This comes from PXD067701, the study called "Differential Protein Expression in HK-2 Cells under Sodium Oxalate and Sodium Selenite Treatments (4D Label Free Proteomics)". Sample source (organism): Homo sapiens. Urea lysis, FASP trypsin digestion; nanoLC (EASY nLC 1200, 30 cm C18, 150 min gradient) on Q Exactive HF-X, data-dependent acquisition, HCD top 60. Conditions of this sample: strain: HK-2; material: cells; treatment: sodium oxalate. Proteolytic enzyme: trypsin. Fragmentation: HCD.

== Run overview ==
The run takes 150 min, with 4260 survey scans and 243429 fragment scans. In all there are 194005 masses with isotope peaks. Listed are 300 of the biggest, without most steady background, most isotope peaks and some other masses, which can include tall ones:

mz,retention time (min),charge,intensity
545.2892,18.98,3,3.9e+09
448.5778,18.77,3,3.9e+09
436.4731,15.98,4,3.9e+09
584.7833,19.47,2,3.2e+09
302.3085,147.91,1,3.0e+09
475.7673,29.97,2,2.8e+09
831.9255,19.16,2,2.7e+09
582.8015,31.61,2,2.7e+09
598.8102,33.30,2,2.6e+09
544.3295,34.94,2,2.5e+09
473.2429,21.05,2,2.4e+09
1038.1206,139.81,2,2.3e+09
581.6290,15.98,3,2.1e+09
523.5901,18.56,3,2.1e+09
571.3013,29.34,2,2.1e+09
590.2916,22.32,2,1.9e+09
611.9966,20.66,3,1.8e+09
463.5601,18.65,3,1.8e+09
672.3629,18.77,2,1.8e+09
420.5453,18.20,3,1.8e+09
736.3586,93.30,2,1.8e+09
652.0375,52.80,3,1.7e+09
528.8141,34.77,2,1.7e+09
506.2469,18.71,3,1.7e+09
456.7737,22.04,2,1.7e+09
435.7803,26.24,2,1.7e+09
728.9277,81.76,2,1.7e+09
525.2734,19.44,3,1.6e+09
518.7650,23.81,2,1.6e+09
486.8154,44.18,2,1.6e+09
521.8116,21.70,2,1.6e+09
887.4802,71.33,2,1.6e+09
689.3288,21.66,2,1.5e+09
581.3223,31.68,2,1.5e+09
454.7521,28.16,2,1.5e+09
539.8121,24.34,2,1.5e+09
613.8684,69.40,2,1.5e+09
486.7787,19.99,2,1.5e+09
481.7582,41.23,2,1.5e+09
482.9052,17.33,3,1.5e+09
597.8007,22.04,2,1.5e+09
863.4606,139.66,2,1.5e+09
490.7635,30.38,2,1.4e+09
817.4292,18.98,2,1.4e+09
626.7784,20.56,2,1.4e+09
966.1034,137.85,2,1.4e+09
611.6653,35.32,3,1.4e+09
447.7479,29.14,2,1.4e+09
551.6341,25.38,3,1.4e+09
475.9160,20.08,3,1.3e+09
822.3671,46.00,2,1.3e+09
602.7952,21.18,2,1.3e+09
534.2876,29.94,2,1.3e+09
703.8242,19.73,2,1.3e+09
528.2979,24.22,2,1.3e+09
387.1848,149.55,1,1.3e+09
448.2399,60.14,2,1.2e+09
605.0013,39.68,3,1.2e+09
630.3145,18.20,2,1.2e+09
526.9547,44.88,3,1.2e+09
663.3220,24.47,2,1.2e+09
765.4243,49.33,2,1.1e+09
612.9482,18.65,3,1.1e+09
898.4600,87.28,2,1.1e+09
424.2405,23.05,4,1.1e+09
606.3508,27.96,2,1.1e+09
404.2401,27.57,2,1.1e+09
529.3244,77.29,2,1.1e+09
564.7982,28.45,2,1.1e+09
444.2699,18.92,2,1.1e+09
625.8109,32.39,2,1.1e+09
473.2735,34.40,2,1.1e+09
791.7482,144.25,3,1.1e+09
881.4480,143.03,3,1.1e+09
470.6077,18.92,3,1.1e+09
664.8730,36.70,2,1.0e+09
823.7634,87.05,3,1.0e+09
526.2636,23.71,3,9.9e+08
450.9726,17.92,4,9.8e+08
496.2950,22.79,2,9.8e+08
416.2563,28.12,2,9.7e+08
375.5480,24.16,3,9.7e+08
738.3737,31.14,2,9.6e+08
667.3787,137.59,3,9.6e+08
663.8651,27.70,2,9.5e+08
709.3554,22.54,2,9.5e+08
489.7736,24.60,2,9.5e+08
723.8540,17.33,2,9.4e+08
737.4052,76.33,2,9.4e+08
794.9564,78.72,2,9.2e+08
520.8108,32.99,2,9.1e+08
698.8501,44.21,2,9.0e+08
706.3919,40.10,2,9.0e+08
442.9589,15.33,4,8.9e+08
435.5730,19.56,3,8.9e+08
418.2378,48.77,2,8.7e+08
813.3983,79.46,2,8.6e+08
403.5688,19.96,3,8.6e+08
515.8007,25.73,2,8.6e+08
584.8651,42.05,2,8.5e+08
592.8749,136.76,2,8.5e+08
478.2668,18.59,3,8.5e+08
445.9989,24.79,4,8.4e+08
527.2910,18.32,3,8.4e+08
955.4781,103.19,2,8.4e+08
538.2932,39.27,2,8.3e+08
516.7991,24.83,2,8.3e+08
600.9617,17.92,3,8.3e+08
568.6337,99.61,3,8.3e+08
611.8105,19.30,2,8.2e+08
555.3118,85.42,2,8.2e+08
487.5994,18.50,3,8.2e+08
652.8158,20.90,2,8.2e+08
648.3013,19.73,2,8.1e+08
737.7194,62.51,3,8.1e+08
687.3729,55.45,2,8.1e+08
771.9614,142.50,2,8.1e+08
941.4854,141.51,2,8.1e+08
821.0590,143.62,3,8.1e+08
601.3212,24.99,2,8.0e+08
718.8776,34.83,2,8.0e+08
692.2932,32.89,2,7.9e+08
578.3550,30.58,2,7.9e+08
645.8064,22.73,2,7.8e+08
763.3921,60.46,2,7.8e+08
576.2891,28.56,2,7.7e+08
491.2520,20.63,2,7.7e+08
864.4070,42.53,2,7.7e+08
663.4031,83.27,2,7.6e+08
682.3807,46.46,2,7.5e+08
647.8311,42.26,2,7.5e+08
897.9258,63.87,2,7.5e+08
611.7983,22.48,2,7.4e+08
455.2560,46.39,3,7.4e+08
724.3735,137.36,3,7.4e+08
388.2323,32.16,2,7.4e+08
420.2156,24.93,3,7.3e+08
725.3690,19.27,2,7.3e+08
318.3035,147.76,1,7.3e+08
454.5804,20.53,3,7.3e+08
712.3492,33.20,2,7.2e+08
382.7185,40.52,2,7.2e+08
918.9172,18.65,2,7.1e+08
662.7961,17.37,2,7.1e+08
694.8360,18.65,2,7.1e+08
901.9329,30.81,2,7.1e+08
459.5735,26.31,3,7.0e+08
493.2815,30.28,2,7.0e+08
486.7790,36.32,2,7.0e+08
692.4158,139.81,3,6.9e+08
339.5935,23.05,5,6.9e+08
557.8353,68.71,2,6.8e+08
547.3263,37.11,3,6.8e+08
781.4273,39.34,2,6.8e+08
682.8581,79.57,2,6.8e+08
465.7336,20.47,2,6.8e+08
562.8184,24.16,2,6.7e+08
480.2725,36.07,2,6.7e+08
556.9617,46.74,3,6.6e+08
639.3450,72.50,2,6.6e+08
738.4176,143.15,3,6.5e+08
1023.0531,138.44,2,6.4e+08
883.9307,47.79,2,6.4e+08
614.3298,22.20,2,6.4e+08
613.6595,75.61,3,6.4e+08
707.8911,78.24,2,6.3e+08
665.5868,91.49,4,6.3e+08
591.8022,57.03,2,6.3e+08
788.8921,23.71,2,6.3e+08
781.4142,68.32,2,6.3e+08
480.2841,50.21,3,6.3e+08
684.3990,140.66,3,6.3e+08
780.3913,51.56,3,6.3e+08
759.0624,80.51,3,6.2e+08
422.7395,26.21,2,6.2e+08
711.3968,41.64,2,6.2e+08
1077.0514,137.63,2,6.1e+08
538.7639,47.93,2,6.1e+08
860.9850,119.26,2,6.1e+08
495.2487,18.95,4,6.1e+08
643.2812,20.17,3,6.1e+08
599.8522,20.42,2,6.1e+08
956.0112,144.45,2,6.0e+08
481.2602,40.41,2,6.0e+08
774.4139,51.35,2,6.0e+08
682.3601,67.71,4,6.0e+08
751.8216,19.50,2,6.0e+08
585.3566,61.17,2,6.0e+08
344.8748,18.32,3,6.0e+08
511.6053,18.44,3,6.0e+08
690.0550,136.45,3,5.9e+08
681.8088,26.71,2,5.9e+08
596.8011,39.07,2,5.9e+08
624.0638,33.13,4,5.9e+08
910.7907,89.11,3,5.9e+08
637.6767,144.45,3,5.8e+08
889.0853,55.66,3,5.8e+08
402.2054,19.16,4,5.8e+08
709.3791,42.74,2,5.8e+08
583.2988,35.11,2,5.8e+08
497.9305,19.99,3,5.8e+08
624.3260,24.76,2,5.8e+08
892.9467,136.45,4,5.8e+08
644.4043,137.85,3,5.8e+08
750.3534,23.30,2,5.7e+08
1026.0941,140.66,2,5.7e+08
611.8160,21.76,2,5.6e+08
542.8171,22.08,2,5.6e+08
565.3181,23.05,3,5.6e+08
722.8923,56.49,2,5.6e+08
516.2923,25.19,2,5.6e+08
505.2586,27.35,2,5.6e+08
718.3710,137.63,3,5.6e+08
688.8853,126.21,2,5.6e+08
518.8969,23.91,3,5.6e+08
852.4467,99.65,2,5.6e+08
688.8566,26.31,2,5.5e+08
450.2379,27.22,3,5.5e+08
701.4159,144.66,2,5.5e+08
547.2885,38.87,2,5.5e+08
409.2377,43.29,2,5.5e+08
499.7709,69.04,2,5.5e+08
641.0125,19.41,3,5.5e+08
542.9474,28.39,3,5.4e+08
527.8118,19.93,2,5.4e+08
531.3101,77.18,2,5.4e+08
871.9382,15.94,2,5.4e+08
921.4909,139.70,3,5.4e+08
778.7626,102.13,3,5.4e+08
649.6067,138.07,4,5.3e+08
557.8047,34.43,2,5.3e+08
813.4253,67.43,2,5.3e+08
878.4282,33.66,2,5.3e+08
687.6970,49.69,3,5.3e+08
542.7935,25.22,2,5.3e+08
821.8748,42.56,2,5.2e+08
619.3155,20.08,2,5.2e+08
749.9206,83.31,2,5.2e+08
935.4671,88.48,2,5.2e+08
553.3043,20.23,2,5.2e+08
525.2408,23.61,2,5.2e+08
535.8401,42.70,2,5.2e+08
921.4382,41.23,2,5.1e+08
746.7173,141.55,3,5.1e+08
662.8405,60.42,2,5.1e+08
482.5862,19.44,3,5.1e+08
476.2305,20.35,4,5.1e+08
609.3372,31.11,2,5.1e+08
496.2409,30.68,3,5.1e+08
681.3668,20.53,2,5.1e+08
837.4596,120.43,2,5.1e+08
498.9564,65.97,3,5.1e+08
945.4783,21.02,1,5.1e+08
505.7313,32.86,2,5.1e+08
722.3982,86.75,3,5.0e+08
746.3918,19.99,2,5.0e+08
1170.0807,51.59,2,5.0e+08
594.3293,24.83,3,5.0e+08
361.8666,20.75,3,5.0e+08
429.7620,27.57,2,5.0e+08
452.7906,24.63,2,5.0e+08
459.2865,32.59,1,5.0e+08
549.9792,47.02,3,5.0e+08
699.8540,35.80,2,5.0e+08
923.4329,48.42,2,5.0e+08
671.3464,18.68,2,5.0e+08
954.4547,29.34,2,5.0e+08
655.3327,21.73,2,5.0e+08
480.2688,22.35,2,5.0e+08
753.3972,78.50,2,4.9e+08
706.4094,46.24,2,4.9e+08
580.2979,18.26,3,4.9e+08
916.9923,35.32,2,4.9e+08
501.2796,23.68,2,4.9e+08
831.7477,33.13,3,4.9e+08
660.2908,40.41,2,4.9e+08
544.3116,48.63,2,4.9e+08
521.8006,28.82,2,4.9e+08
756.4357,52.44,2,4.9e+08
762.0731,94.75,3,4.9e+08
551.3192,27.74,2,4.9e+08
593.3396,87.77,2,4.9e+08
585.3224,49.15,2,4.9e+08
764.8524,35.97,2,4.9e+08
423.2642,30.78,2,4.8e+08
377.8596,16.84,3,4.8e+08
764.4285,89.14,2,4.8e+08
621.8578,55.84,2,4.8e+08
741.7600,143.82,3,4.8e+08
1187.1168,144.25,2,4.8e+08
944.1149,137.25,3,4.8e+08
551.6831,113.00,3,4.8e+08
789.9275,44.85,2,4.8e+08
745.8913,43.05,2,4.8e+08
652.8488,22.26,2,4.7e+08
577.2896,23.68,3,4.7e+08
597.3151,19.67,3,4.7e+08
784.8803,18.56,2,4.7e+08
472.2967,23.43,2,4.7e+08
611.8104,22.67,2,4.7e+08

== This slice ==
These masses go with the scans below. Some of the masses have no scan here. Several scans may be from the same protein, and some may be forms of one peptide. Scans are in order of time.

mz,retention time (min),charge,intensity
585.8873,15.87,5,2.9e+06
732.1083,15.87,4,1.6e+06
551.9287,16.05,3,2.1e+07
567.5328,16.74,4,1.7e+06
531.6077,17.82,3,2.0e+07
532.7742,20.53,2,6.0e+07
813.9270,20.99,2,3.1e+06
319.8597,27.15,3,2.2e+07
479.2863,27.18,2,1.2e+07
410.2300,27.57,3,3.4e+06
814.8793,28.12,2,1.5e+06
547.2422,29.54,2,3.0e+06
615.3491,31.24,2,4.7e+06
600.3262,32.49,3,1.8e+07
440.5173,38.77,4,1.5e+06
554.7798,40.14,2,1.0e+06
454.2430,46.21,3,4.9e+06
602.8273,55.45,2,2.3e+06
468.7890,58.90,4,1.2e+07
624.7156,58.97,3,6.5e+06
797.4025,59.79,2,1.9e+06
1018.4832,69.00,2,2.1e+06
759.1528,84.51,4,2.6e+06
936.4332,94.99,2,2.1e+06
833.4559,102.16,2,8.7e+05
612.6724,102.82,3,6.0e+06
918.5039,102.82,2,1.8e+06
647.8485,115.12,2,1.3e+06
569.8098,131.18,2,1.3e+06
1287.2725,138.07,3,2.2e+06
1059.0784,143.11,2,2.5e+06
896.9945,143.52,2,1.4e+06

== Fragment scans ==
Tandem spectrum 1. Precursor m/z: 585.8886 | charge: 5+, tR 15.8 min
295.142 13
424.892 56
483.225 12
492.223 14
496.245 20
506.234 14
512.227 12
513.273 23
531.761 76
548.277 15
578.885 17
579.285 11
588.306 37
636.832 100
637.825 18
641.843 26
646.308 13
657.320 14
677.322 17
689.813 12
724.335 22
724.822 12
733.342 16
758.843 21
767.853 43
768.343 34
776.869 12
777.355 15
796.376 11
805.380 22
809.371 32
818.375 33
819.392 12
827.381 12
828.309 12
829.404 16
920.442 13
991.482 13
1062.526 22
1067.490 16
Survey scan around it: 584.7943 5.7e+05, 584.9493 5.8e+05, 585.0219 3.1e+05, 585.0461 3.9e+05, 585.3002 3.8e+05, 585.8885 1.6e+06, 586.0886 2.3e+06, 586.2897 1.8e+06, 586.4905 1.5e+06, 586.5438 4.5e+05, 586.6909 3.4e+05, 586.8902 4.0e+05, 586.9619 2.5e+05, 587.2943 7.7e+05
Annotation:
y12+++ 424.89
y9++ 496.25
y10++ 531.76
y5+ 548.28
y11-H2O++ 579.29
y11++ 588.31
y12++ 636.83
b10++ 646.31
b5+ 657.32
y6+ 677.32
b11++ 689.81
b12-H2O++ 724.34
b12-NH3++ 724.82
b12++ 733.34
b13-H2O++ 767.85
b13-NH3++ 768.34
b13++ 776.87
y16-NH3++ 809.37
b14-H2O++ 818.38
b14++ 827.38
y8+ 920.44
y9+ 991.48
y10+ 1062.53
b8+ 1067.49
Assignment: IREEELC[Carbamidomethyl]HHSSSSTPLAADKESQGEK - 0.90
Protein: Nuclear envelope pore membrane protein POM 121C (POM121C, A8CG34)

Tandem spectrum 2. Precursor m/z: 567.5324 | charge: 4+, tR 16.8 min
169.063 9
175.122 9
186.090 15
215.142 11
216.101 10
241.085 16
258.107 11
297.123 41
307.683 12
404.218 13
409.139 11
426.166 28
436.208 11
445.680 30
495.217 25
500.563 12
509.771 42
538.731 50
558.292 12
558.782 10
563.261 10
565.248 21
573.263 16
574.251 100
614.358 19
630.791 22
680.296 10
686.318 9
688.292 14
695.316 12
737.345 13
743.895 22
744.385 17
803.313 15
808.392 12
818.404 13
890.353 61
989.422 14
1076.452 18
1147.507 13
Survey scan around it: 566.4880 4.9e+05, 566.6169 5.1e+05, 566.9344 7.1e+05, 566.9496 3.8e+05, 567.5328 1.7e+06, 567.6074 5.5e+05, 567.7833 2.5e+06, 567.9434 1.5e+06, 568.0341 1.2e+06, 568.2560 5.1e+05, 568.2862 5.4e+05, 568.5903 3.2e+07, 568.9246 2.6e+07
Annotation:
y6++ 307.68
y4+ 404.22
parent-NH3++++ 563.26
y6+ 614.36
Assignment: IREEELC[Carbamidomethyl]HHSSSSTPLAADK - 0.60
Protein: Nuclear envelope pore membrane protein POM 121C (POM121C, A8CG34), if the peptide is right

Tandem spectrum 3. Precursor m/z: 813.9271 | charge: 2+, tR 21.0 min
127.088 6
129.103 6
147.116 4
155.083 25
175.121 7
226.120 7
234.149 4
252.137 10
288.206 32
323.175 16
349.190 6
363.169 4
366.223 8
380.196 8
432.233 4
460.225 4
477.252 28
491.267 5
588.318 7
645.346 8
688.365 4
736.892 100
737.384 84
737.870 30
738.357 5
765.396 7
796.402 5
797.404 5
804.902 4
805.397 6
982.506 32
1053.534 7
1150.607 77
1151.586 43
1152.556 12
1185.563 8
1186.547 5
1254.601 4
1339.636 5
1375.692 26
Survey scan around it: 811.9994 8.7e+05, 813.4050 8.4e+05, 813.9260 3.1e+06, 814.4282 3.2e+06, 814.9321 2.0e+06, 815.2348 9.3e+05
Annotation:
a2+ 127.09
b2+ 155.08
y1+ 175.12
int(PQ) 226.12
b3+ 252.14
y2+ 288.21
int(PPQ) 323.18
b4+ 349.19
int(GPPQ) 380.20
b5-NH3+ 460.23
b5+ 477.25
int(PPQPA) 491.27
y5+ 588.32
b7+ 645.35
y13++ 688.37
y14++ 736.89
y15++ 765.40
b9-NH3+ 796.40
y9+ 982.51
y10+ 1053.53
y11+ 1150.61
b14+ 1339.64
y13+ 1375.69
Assignment: PGPPQPAPAPEGQDLR - 0.99
Protein: Nuclear envelope pore membrane protein POM 121C (POM121C, A8CG34)

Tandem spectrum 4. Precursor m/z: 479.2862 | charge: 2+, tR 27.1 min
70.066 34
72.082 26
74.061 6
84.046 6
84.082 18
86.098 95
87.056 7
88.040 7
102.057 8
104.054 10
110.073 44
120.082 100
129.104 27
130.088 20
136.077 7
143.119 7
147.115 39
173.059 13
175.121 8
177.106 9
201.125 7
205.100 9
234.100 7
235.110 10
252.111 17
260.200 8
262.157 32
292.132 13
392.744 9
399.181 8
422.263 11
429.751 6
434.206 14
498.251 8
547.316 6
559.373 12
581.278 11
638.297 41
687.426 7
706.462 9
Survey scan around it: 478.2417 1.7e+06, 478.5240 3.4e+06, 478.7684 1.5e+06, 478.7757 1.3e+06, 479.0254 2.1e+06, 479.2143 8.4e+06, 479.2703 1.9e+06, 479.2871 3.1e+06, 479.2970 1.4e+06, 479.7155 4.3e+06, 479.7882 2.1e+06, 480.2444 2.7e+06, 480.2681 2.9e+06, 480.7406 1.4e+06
Annotation:
immonium V 72.08
immonium K-NH3 84.08
immonium L/I 86.10
a2+ 87.06
immonium H 110.07
immonium F 120.08
y1-H2O+ 129.10
y1-NH3+ 130.09
y1+ 147.12
int(IS) 201.13
b3-H2O+ 234.10
b3+ 252.11
y2+ 260.20
b4+ 399.18
y7++ 422.26
b5+ 498.25
y6+ 706.46
Assignment: GGHFVISIK - 0.99
Protein: rRNA 2'-O-methyltransferase fibrillarin (FBL, P22087)

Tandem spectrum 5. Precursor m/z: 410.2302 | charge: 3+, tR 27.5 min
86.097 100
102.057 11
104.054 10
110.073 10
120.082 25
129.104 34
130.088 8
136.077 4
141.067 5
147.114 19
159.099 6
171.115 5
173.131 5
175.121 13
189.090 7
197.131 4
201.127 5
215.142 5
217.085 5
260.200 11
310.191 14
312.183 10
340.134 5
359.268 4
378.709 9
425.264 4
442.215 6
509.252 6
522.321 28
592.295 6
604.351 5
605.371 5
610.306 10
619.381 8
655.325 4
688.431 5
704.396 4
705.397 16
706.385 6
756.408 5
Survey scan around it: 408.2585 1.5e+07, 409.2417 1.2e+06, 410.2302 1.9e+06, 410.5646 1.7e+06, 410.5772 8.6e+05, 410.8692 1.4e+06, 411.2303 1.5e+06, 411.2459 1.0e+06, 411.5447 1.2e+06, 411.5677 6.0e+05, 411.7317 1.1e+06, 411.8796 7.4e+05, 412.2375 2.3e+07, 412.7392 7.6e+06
Annotation:
immonium L/I 86.10
immonium H 110.07
a2+ 171.12
y1+ 175.12
y5++ 310.19
y2+ 312.18
y3+ 425.26
b4+ 442.22
y4+ 522.32
b6-H2O+ 592.30
b6+ 610.31
y5+ 619.38
Assignment: TPWGPAPPLHR - 0.99
Protein: GTP-binding protein RAD (RRAD, P55042)

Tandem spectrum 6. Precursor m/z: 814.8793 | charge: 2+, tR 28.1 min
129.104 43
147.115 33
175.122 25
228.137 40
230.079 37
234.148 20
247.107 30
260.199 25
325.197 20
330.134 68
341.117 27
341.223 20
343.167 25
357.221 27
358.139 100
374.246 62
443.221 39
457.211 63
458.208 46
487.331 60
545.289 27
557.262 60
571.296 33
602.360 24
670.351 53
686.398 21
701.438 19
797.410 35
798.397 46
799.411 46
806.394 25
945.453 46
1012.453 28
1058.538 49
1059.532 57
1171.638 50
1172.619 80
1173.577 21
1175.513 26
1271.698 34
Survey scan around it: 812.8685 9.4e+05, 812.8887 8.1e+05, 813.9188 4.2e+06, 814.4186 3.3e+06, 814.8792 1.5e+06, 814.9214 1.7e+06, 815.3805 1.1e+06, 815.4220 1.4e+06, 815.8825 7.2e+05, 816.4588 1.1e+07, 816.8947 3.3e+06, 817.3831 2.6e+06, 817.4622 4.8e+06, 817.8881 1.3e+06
Annotation:
y1-H2O+ 129.10
y1+ 147.12
y2+ 234.15
y9+ 1012.45
y10+ 1175.51
Assignment: EPVQYDEQGMAFSK - 0.60
Protein: Small ribosomal subunit protein uS9m (MRPS9, P82933), if the peptide is right

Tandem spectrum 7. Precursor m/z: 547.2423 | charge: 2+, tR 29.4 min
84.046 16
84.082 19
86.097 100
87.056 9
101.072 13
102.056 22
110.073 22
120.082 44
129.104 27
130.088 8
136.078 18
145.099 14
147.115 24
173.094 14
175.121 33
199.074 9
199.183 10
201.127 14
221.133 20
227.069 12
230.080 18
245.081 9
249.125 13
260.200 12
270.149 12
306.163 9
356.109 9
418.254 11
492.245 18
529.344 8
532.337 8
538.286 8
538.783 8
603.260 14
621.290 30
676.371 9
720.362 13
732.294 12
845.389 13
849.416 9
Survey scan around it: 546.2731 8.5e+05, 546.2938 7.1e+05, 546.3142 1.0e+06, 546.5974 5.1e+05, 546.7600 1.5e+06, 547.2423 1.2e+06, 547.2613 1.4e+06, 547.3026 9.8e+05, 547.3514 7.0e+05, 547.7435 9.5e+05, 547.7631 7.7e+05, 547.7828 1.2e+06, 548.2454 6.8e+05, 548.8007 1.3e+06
Annotation:
immonium E-H2O 84.05
a1+ 102.06
y1+ 175.12
b2-H2O+ 227.07
b2+ 245.08
y2+ 306.16
y3+ 492.25
y4+ 621.29
y5+ 720.36
Assignment: EDEVEWMR - 0.99
Protein: Small ribosomal subunit protein uS9m (MRPS9, P82933)

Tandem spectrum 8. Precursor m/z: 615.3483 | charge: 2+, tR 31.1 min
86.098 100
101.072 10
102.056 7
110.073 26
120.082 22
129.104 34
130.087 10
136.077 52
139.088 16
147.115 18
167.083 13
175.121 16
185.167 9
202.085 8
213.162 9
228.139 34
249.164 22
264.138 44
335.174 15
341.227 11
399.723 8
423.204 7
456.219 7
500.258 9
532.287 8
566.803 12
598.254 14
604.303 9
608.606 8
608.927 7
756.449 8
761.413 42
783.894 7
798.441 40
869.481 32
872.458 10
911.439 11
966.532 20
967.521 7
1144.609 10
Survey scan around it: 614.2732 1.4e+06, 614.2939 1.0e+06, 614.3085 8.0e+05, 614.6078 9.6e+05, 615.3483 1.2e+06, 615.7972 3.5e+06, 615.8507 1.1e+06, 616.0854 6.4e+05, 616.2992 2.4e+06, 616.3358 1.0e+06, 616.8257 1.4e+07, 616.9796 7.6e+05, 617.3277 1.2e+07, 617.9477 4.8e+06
Annotation:
immonium L/I 86.10
immonium Q 101.07
y1-H2O+ 129.10
y1-NH3+ 130.09
y1+ 147.12
b2+ 228.14
y7+ 761.41
Assignment: INLQPSTLTDK - 0.40
Protein: Outer mitochondrial transmembrane helix translocase (ATAD1, Q8NBU5), if the peptide is right

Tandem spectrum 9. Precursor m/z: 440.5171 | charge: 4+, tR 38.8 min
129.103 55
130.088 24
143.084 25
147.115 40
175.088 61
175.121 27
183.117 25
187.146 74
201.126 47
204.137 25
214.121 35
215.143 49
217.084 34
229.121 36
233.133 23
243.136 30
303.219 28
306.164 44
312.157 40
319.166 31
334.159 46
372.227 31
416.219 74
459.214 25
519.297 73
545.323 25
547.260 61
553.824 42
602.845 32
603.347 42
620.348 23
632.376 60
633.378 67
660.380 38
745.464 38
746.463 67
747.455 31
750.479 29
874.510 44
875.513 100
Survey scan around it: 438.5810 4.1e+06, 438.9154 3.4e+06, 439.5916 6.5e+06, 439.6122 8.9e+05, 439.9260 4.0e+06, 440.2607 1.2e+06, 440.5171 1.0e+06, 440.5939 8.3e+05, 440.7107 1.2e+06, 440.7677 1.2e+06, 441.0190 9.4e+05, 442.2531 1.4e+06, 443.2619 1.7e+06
Annotation:
y1-H2O+ 129.10
y1-NH3+ 130.09
b2+ 143.08
y1+ 147.12
y2-NH3+ 201.13
b3+ 214.12
y4+ 372.23
y10++ 553.82
y13++ 660.38
Assignment: AAAILGGVDQIHIKPGAK - 0.90
Protein: rRNA 2'-O-methyltransferase fibrillarin (FBL, P22087)

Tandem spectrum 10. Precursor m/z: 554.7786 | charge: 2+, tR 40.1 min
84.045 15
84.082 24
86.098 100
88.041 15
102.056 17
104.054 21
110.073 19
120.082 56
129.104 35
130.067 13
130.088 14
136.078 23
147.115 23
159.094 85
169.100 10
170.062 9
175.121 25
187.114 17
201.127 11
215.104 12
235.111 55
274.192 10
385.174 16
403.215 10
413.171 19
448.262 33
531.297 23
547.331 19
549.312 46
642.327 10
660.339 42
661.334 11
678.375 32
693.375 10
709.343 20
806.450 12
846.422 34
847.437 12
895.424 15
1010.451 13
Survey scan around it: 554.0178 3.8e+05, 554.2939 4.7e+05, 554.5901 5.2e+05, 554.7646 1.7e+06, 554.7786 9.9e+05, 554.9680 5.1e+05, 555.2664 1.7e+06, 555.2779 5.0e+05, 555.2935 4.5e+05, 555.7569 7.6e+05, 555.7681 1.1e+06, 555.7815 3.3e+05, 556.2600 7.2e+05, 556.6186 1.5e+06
Annotation:
immonium E-H2O 84.05
immonium K-NH3 84.08
immonium D 88.04
a1+ 102.06
immonium M 104.05
immonium F 120.08
y1-H2O+ 129.10
y1-NH3+ 130.09
y1+ 147.12
b4-H2O+ 413.17
y4+ 448.26
y5+ 547.33
y6-NH3+ 661.33
y6+ 678.38
Assignment: ESDVMVGPFK - 0.80
Protein: PALM2-AKAP2 fusion protein (PALM2AKAP2, Q9Y2D5), if the peptide is right

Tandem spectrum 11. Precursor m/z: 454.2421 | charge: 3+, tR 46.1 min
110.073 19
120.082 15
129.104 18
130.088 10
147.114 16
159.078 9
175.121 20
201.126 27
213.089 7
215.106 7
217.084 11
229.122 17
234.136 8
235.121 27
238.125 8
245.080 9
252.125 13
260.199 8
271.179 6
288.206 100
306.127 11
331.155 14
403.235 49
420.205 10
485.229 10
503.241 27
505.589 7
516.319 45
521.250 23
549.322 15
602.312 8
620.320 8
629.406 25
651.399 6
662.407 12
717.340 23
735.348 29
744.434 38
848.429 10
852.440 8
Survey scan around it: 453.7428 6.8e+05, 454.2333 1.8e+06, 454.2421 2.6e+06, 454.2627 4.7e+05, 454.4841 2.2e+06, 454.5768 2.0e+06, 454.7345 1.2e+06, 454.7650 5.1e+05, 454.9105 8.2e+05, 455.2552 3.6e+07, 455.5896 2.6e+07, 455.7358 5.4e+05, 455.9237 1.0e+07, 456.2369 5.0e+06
Annotation:
immonium H 110.07
immonium F 120.08
y1-H2O+ 129.10
y1-NH3+ 130.09
y1+ 147.11
y2+ 260.20
b5++ 306.13
a3+ 331.16
y5+ 651.40
Assignment: DKDHDVMLFLK - 0.70
Protein: Ubiquitin carboxyl-terminal hydrolase 7 (USP7, Q93009), if the peptide is right

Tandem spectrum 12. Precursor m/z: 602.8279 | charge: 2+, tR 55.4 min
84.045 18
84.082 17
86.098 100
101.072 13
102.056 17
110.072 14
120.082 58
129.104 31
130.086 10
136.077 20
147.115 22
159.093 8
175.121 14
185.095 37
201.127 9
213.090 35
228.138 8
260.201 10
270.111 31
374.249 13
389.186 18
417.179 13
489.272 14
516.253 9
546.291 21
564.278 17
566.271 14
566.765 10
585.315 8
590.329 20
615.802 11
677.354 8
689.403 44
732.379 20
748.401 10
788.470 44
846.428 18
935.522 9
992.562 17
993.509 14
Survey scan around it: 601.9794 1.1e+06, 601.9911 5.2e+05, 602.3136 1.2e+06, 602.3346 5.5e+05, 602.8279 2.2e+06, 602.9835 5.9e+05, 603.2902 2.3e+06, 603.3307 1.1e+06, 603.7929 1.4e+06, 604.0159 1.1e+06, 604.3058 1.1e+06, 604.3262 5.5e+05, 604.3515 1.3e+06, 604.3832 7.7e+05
Annotation:
immonium L/I 86.10
immonium F 120.08
y1+ 175.12
a2+ 185.10
int(VT) 201.13
b2+ 213.09
b3+ 270.11
a4+ 389.19
b4+ 417.18
y4+ 489.27
b5+ 516.25
y5+ 590.33
y6+ 689.40
y7+ 788.47
y8+ 935.52
y9+ 992.56
Assignment: DPGFVVTLSNR - 0.99
Protein: Ubiquitin carboxyl-terminal hydrolase 7 (USP7, Q93009)

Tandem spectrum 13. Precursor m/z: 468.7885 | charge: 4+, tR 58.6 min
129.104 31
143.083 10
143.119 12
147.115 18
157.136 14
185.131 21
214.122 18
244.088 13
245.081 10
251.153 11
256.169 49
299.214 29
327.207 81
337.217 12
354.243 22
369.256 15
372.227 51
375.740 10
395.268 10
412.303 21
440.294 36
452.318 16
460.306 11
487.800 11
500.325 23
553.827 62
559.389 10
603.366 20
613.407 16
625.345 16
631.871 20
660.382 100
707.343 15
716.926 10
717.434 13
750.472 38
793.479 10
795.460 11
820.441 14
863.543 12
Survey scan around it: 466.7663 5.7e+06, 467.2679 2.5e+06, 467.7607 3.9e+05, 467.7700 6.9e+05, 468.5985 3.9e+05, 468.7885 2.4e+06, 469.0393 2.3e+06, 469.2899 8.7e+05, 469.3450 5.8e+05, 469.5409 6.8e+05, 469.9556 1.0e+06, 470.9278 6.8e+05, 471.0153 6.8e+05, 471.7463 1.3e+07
Compared with scan 9, this peptide measures about 113.09 Da heavier. Recurring here: scan 9's y1+, y4+, y10++ and y13++. Shifted by that mass: that scan's b2+ to 256.17 (b3+ here), b3+ to 327.21 (b4+ here).
Annotation:
y1-H2O+ 129.10
int(AA) 143.08
y1+ 147.12
a2+ 157.14
b2+ 185.13
int(AAA) 214.12
int(IH) 251.15
b3+ 256.17
a4+ 299.21
b4+ 327.21
int(AAIL) 369.26
y4+ 372.23
y7++ 375.74
b5+ 440.29
y9-NH3++ 487.80
y5+ 500.33
y10++ 553.83
y11++ 603.37
y6+ 613.41
y12++ 631.87
y13++ 660.38
y14++ 716.93
y14++ isotope 717.43
y7+ 750.47
Assignment: LAAAILGGVDQIHIKPGAK - 0.99
Protein: rRNA 2'-O-methyltransferase fibrillarin (FBL, P22087)

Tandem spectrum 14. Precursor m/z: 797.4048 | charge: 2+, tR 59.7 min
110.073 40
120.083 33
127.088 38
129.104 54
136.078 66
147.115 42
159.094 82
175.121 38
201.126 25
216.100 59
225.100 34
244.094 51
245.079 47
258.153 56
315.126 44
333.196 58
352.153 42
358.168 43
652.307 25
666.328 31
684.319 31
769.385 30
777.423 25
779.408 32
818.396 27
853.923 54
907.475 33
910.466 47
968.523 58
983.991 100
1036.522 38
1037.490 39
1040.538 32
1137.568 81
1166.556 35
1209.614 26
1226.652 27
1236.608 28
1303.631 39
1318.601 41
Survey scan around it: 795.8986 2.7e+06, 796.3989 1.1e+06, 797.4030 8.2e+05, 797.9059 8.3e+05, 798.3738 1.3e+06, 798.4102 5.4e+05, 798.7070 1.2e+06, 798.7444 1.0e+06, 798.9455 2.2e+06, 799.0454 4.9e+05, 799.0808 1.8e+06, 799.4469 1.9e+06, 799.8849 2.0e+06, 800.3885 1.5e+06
Annotation:
immonium F 120.08
y1+ 175.12
b2+ 245.08
b3+ 358.17
y6+ 666.33
y7+ 779.41
y8+ 907.48
b8-H2O+ 910.47
y9+ 1036.52
y10+ 1137.57
Assignment: EDIVTEQIDFSAAR - 0.99
Protein: PALM2-AKAP2 fusion protein (PALM2AKAP2, Q9Y2D5)

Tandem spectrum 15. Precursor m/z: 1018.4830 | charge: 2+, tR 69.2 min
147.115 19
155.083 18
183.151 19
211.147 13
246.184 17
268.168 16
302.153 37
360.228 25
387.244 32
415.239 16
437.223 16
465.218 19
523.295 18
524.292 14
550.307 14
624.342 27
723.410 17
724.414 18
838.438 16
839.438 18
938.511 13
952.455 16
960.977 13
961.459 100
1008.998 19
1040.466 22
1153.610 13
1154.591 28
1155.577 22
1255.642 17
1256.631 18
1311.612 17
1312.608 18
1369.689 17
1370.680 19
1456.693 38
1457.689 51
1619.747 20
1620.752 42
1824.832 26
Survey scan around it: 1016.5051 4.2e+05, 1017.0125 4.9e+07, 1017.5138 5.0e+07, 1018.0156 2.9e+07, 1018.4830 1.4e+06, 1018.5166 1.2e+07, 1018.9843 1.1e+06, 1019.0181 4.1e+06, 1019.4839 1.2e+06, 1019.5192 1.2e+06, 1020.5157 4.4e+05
Annotation:
y1+ 147.12
y2+ 246.18
y3+ 360.23
y4+ 523.30
y5+ 624.34
y15-NH3++ 952.46
y12-NH3+ 1456.69
y12-NH3+ isotope 1457.69
Assignment: NYFHYNQSYPPTYNVK isolated at M+1 - 0.35; or NYFHYN[Deamidated]QSYPPTYNVK - 0.10; or N[Deamidated]YFHYNQSYPPTYNVK - 0.05
The 1 Da shift has two readings: isotope or deamidation.
Protein: Lysosomal acid lipase/cholesteryl ester hydrolase (LIPA, P38571), if the peptide is right

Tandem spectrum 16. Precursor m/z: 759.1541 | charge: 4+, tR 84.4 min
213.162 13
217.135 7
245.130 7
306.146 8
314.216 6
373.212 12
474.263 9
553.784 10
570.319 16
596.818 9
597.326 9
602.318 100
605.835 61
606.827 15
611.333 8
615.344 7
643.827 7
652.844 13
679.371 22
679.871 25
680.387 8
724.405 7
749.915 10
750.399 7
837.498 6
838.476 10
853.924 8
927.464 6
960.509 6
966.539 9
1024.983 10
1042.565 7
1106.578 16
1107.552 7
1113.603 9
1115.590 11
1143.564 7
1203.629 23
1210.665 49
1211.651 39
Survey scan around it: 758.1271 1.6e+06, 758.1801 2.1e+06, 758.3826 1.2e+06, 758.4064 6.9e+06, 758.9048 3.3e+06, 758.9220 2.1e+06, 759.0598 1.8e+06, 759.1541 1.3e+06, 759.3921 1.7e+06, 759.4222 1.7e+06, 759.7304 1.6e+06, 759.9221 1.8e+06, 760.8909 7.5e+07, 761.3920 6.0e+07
Annotation: -
Assignment: no reliable match

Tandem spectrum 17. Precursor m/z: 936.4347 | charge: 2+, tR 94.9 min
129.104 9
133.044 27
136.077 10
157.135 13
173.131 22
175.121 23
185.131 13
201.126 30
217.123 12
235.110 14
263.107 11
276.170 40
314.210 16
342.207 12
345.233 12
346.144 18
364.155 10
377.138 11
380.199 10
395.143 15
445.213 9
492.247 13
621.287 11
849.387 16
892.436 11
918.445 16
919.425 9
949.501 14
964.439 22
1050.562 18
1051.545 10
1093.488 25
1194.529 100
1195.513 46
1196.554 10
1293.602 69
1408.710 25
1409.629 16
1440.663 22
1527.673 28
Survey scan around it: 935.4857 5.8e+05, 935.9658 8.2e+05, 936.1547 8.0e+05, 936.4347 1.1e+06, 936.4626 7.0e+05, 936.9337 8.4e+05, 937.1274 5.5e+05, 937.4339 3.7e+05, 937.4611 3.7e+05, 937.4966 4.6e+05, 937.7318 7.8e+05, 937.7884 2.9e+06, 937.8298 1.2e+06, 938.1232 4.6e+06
Compared with scan 7, this peptide measures about 778.38 Da heavier. Shared peaks include scan 7's y1+, y3+ and y4+.
Annotation:
immonium C(cam) 133.04
a2+ 157.14
int(VT-CO) 173.13
y1+ 175.12
b2+ 185.13
int(VT) 201.13
int(SF) 235.11
int(C[Carbamidomethyl]SF) 395.14
y3+ 492.25
y4+ 621.29
y6+ 849.39
y7+ 964.44
y8+ 1093.49
y9+ 1194.53
y10+ 1293.60
y11+ 1440.66
y12+ 1527.67
Assignment: ALC[Carbamidomethyl]SFVTEDEVEWMR - 0.99
Protein: Small ribosomal subunit protein uS9m (MRPS9, P82933)

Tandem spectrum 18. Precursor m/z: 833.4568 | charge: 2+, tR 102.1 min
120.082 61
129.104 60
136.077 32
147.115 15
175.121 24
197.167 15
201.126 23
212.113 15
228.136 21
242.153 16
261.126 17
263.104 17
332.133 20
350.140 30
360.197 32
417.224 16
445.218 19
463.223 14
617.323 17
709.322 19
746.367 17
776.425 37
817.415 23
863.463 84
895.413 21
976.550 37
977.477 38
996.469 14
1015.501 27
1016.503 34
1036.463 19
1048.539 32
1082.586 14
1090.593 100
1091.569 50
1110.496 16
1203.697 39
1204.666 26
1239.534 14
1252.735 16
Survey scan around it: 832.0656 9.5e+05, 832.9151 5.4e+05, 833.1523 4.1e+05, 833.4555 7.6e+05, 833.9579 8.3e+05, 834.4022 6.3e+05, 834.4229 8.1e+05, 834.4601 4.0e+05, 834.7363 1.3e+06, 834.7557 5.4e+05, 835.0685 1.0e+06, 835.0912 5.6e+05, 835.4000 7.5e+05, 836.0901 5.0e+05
Annotation:
immonium F 120.08
y1+ 175.12
b2+ 263.10
b3+ 350.14
b4-H2O+ 445.22
b4+ 463.22
y7+ 776.43
y8+ 863.46
y9+ 976.55
y10+ 1090.59
y11+ 1203.70
Assignment: FDSLLNLSSTLQATR - 0.99
Protein: Claudin-1 (CLDN1, O95832)

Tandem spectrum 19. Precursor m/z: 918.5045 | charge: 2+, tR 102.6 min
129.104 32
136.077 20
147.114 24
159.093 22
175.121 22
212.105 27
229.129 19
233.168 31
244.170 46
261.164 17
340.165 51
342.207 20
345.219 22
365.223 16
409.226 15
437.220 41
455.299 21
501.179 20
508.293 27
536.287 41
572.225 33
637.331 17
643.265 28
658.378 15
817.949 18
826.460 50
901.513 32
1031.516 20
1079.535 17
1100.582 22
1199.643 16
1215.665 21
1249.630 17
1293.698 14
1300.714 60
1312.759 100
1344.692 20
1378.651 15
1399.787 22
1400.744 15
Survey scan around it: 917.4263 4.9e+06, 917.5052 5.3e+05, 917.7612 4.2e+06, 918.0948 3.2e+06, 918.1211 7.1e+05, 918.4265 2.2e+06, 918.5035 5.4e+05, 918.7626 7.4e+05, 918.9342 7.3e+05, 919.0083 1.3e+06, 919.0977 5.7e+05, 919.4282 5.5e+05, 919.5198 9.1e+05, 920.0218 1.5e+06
Annotation:
y1-H2O+ 129.10
y1+ 147.11
y2+ 244.17
y3+ 345.22
a4+ 409.23
b4+ 437.22
a5+ 508.29
b5+ 536.29
b6+ 637.33
y6+ 658.38
b10+ 1079.54
y10+ 1100.58
y11+ 1199.64
b12+ 1249.63
y12+ 1300.71
y13+ 1399.79
Assignment: GLEHVTVDDLVAEITPK - 0.99
Protein: Transcription and mRNA export factor ENY2 (ENY2, Q9NPA8)

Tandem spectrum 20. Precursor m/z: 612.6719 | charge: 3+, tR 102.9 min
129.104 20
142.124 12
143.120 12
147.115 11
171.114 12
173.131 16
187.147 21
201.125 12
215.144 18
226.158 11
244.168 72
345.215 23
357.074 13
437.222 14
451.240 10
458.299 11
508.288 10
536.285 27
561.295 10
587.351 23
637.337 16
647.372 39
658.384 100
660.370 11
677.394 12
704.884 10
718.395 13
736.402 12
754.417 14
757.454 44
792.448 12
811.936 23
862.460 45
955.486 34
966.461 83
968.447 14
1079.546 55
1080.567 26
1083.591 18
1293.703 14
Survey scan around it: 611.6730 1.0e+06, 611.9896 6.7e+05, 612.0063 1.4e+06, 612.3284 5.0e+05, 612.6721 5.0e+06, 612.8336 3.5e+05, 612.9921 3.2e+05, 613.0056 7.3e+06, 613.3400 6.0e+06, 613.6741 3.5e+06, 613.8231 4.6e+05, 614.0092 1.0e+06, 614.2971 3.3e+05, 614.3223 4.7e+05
Same neutral mass as scan 19, at another charge and at about the same time. Recurring here: that scan's b4+, b5+, b6+, b10+, y1+, y2+, y3+ and y6+.
Annotation:
y1-H2O+ 129.10
a2+ 143.12
y1+ 147.12
b2+ 171.11
int(VT-CO) 173.13
int(VT) 201.13
y2-H2O+ 226.16
y2+ 244.17
y3+ 345.22
b4+ 437.22
y4+ 458.30
b5+ 536.29
y5+ 587.35
b6+ 637.34
y6+ 658.38
b7-H2O+ 718.40
b7+ 736.40
y7+ 757.45
b9+ 966.46
b10+ 1079.55
Assignment: GLEHVTVDDLVAEITPK - 0.99
Protein: Transcription and mRNA export factor ENY2 (ENY2, Q9NPA8)

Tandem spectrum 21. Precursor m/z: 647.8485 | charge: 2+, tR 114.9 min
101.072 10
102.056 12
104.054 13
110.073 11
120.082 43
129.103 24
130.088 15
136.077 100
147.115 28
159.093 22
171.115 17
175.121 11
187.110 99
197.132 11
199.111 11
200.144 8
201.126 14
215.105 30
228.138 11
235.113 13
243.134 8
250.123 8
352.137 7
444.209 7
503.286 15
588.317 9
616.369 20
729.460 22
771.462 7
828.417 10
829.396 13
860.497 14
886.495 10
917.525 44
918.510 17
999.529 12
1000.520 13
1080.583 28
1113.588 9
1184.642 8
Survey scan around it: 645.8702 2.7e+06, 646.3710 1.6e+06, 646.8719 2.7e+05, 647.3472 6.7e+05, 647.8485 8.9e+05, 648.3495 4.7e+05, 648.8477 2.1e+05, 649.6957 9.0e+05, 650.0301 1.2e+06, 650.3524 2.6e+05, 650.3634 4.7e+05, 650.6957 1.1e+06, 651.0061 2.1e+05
Annotation:
immonium E 102.06
immonium M 104.05
y1-H2O+ 129.10
y1-NH3+ 130.09
immonium Y 136.08
y1+ 147.12
a2+ 187.11
b2+ 215.11
int(LN) 228.14
int(LE) 243.13
int(YGM) 352.14
y4+ 503.29
y5+ 616.37
y6+ 729.46
y7+ 860.50
y8+ 917.53
y9+ 1080.58
Assignment: DVYGMLLNLEK - 0.99
Protein: Small ribosomal subunit protein uS9m (MRPS9, P82933)

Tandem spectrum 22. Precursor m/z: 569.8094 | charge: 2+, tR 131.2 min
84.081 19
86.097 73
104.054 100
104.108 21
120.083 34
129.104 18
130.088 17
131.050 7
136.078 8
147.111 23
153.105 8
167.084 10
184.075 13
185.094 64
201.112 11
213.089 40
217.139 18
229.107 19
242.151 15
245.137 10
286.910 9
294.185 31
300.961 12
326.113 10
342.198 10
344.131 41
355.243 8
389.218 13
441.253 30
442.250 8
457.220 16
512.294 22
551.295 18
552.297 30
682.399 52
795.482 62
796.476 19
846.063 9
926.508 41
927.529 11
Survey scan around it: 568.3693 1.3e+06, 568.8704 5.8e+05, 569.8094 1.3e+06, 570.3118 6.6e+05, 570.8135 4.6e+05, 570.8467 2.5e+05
Annotation:
immonium K-NH3 84.08
immonium L/I 86.10
immonium M 104.05
immonium F 120.08
y1-H2O+ 129.10
y1-NH3+ 130.09
y1+ 147.11
a2+ 185.09
b2+ 213.09
int(LQ) 242.15
y2+ 294.19
b3+ 344.13
y3+ 441.25
b4+ 457.22
y8++ 512.29
b5-H2O+ 552.30
y5+ 682.40
y6+ 795.48
Assignment: DPMLLQFFK - 0.99
Protein: Ubiquitin carboxyl-terminal hydrolase 7 (USP7, Q93009)

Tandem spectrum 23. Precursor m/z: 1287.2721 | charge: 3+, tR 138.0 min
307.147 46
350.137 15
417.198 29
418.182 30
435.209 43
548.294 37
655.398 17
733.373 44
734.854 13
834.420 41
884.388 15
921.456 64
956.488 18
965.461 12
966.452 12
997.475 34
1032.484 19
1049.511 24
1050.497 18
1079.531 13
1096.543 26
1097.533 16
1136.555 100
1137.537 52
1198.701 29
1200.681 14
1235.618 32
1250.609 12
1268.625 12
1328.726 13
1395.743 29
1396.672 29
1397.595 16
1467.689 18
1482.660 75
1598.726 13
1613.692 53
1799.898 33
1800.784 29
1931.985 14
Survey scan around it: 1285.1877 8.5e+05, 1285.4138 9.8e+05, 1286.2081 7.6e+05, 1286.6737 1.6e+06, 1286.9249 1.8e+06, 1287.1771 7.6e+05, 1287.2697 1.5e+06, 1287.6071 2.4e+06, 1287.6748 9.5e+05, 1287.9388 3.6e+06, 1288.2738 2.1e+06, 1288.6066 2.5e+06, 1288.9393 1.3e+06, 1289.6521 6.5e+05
Annotation:
y2+ 307.15
int(YEG) 350.14
y3-H2O+ 417.20
y3-NH3+ 418.18
y3+ 435.21
y4+ 548.29
y6+ 733.37
y7+ 834.42
b8+ 884.39
y8+ 921.46
b9+ 997.48
y9-NH3+ 1032.48
y9+ 1049.51
b10-NH3+ 1079.53
b10+ 1096.54
y10+ 1136.56
y11+ 1235.62
b12-H2O+ 1250.61
b12+ 1268.63
b13+ 1396.67
y13+ 1482.66
y14+ 1613.69
Assignment: IYSYAGDNIVTAQAMYEGLWMSC[Carbamidomethyl]VSQSTGQIQC[Carbamidomethyl]K - 0.99
Protein: Claudin-1 (CLDN1, O95832)

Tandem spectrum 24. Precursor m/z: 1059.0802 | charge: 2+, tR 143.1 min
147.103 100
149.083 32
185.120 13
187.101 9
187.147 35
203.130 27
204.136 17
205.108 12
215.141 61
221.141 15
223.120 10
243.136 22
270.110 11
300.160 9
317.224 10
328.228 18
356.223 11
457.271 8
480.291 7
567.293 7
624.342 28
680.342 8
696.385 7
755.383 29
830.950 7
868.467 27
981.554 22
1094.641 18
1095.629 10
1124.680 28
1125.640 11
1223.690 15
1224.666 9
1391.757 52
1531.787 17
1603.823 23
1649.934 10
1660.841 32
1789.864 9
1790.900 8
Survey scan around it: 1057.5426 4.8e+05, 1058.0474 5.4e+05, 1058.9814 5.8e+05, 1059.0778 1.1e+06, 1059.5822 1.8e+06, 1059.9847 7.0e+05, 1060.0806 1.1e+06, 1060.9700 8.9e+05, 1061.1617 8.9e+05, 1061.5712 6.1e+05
Annotation:
a2+ 187.15
y2+ 204.14
b2+ 215.14
int(LE) 243.14
int(GPD) 270.11
int(LEG) 300.16
y3+ 317.22
b3+ 328.23
int(LLE) 356.22
b4+ 457.27
y4+ 480.29
y6+ 624.34
y13++ 696.39
y7+ 755.38
y16++ 830.95
y8+ 868.47
y9+ 981.55
y10+ 1094.64
y11+ 1223.69
y13+ 1391.76
Assignment: TLLEGPDPAELLLMGSYLGK - 0.99
Protein: Nuclear envelope pore membrane protein POM 121C (POM121C, A8CG34) (or a close relative)

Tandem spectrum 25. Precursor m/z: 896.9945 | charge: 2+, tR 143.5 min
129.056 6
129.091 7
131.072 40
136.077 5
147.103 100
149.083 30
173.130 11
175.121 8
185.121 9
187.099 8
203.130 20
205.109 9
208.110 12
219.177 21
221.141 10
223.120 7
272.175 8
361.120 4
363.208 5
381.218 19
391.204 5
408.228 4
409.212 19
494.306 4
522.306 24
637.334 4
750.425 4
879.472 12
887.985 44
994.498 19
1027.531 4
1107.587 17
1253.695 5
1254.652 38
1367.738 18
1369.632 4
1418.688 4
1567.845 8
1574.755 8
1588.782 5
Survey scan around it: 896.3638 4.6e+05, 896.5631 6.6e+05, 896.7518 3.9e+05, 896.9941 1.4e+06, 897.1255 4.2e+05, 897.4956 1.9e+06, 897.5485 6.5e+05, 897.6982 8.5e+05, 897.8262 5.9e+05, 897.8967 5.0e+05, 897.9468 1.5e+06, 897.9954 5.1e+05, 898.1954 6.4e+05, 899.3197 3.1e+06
Annotation:
y1+ 175.12
b2-H2O+ 208.11
b4-H2O+ 408.23
b4-NH3+ 409.21
y4+ 522.31
y5+ 637.33
y6+ 750.43
y7+ 879.47
parent-H2O++ 887.99
y8+ 994.50
y9+ 1107.59
y10+ 1254.65
y11+ 1367.74
y13+ 1567.85
Assignment: QPSIIFIDEIDSFLR - 0.99
Protein: Outer mitochondrial transmembrane helix translocase (ATAD1, Q8NBU5)

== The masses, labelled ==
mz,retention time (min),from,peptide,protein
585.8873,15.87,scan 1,IREEELC[Carbamidomethyl]HHSSSSTPLAADKESQGEK,POM121C
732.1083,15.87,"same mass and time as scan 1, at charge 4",IREEELC[Carbamidomethyl]HHSSSSTPLAADKESQGEK,POM121C
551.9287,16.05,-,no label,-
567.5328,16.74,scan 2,IREEELC[Carbamidomethyl]HHSSSSTPLAADK (uncertain),"POM121C, if the peptide is right"
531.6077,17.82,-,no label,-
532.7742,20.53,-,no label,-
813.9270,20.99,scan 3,PGPPQPAPAPEGQDLR,POM121C
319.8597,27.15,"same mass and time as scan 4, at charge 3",GGHFVISIK,FBL
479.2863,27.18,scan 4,GGHFVISIK,FBL
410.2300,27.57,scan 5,TPWGPAPPLHR,RRAD
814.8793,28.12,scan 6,EPVQYDEQGMAFSK (uncertain),"MRPS9, if the peptide is right"
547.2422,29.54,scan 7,EDEVEWMR,MRPS9
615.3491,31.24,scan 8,INLQPSTLTDK (only a guess),"ATAD1, if the peptide is right"
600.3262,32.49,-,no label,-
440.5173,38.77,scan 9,AAAILGGVDQIHIKPGAK,FBL
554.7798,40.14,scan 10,ESDVMVGPFK (uncertain),"PALM2AKAP2, if the peptide is right"
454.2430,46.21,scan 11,DKDHDVMLFLK (uncertain),"USP7, if the peptide is right"
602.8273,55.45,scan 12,DPGFVVTLSNR,USP7
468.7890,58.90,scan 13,LAAAILGGVDQIHIKPGAK,FBL
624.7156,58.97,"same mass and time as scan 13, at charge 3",LAAAILGGVDQIHIKPGAK,FBL
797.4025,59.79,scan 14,EDIVTEQIDFSAAR,PALM2AKAP2
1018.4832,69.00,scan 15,NYFHYNQSYPPTYNVK isolated at M+1 (only a guess),"LIPA, if the peptide is right"
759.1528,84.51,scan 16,no label,-
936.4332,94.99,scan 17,ALC[Carbamidomethyl]SFVTEDEVEWMR,MRPS9
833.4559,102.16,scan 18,FDSLLNLSSTLQATR,CLDN1
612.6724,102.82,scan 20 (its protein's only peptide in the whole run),GLEHVTVDDLVAEITPK,ENY2 (rests on one peptide)
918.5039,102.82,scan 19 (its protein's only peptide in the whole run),GLEHVTVDDLVAEITPK,ENY2 (rests on one peptide)
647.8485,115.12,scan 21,DVYGMLLNLEK,MRPS9
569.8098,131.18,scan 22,DPMLLQFFK,USP7
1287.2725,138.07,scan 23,IYSYAGDNIVTAQAMYEGLWMSC[Carbamidomethyl]VSQSTGQIQC[Carbamidomethyl]K,CLDN1
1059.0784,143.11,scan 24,TLLEGPDPAELLLMGSYLGK,POM121C (or a close relative)
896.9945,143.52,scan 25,QPSIIFIDEIDSFLR,ATAD1

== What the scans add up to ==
- Scans 1, 3 and 24: 3 peptides of Nuclear envelope pore membrane protein POM 121C (POM121C, A8CG34). These scans cover residues 111-146 and 432-457 of its 1229 residues. 1 of the peptides could also come from a close relative. Scan 2 may belong here too.
- Scans 4, 9 and 13: 3 peptides of rRNA 2'-O-methyltransferase fibrillarin (FBL, P22087). These scans cover residues 144-162 and 257-265 of its 321 residues.
- Scans 7, 17 and 21: 3 peptides of Small ribosomal subunit protein uS9m (MRPS9, P82933). These scans cover residues 164-174 and 351-365 of its 396 residues. Scan 6 may belong here too.
- Scans 12 and 22: 2 peptides of Ubiquitin carboxyl-terminal hydrolase 7 (USP7, Q93009). These scans cover residues 806-816 and 833-841 of its 1102 residues. Scan 11 may belong here too.
- Scans 18 and 23: 2 peptides of Claudin-1 (CLDN1, O95832). These scans cover residues 32-65 and 67-81 of its 211 residues.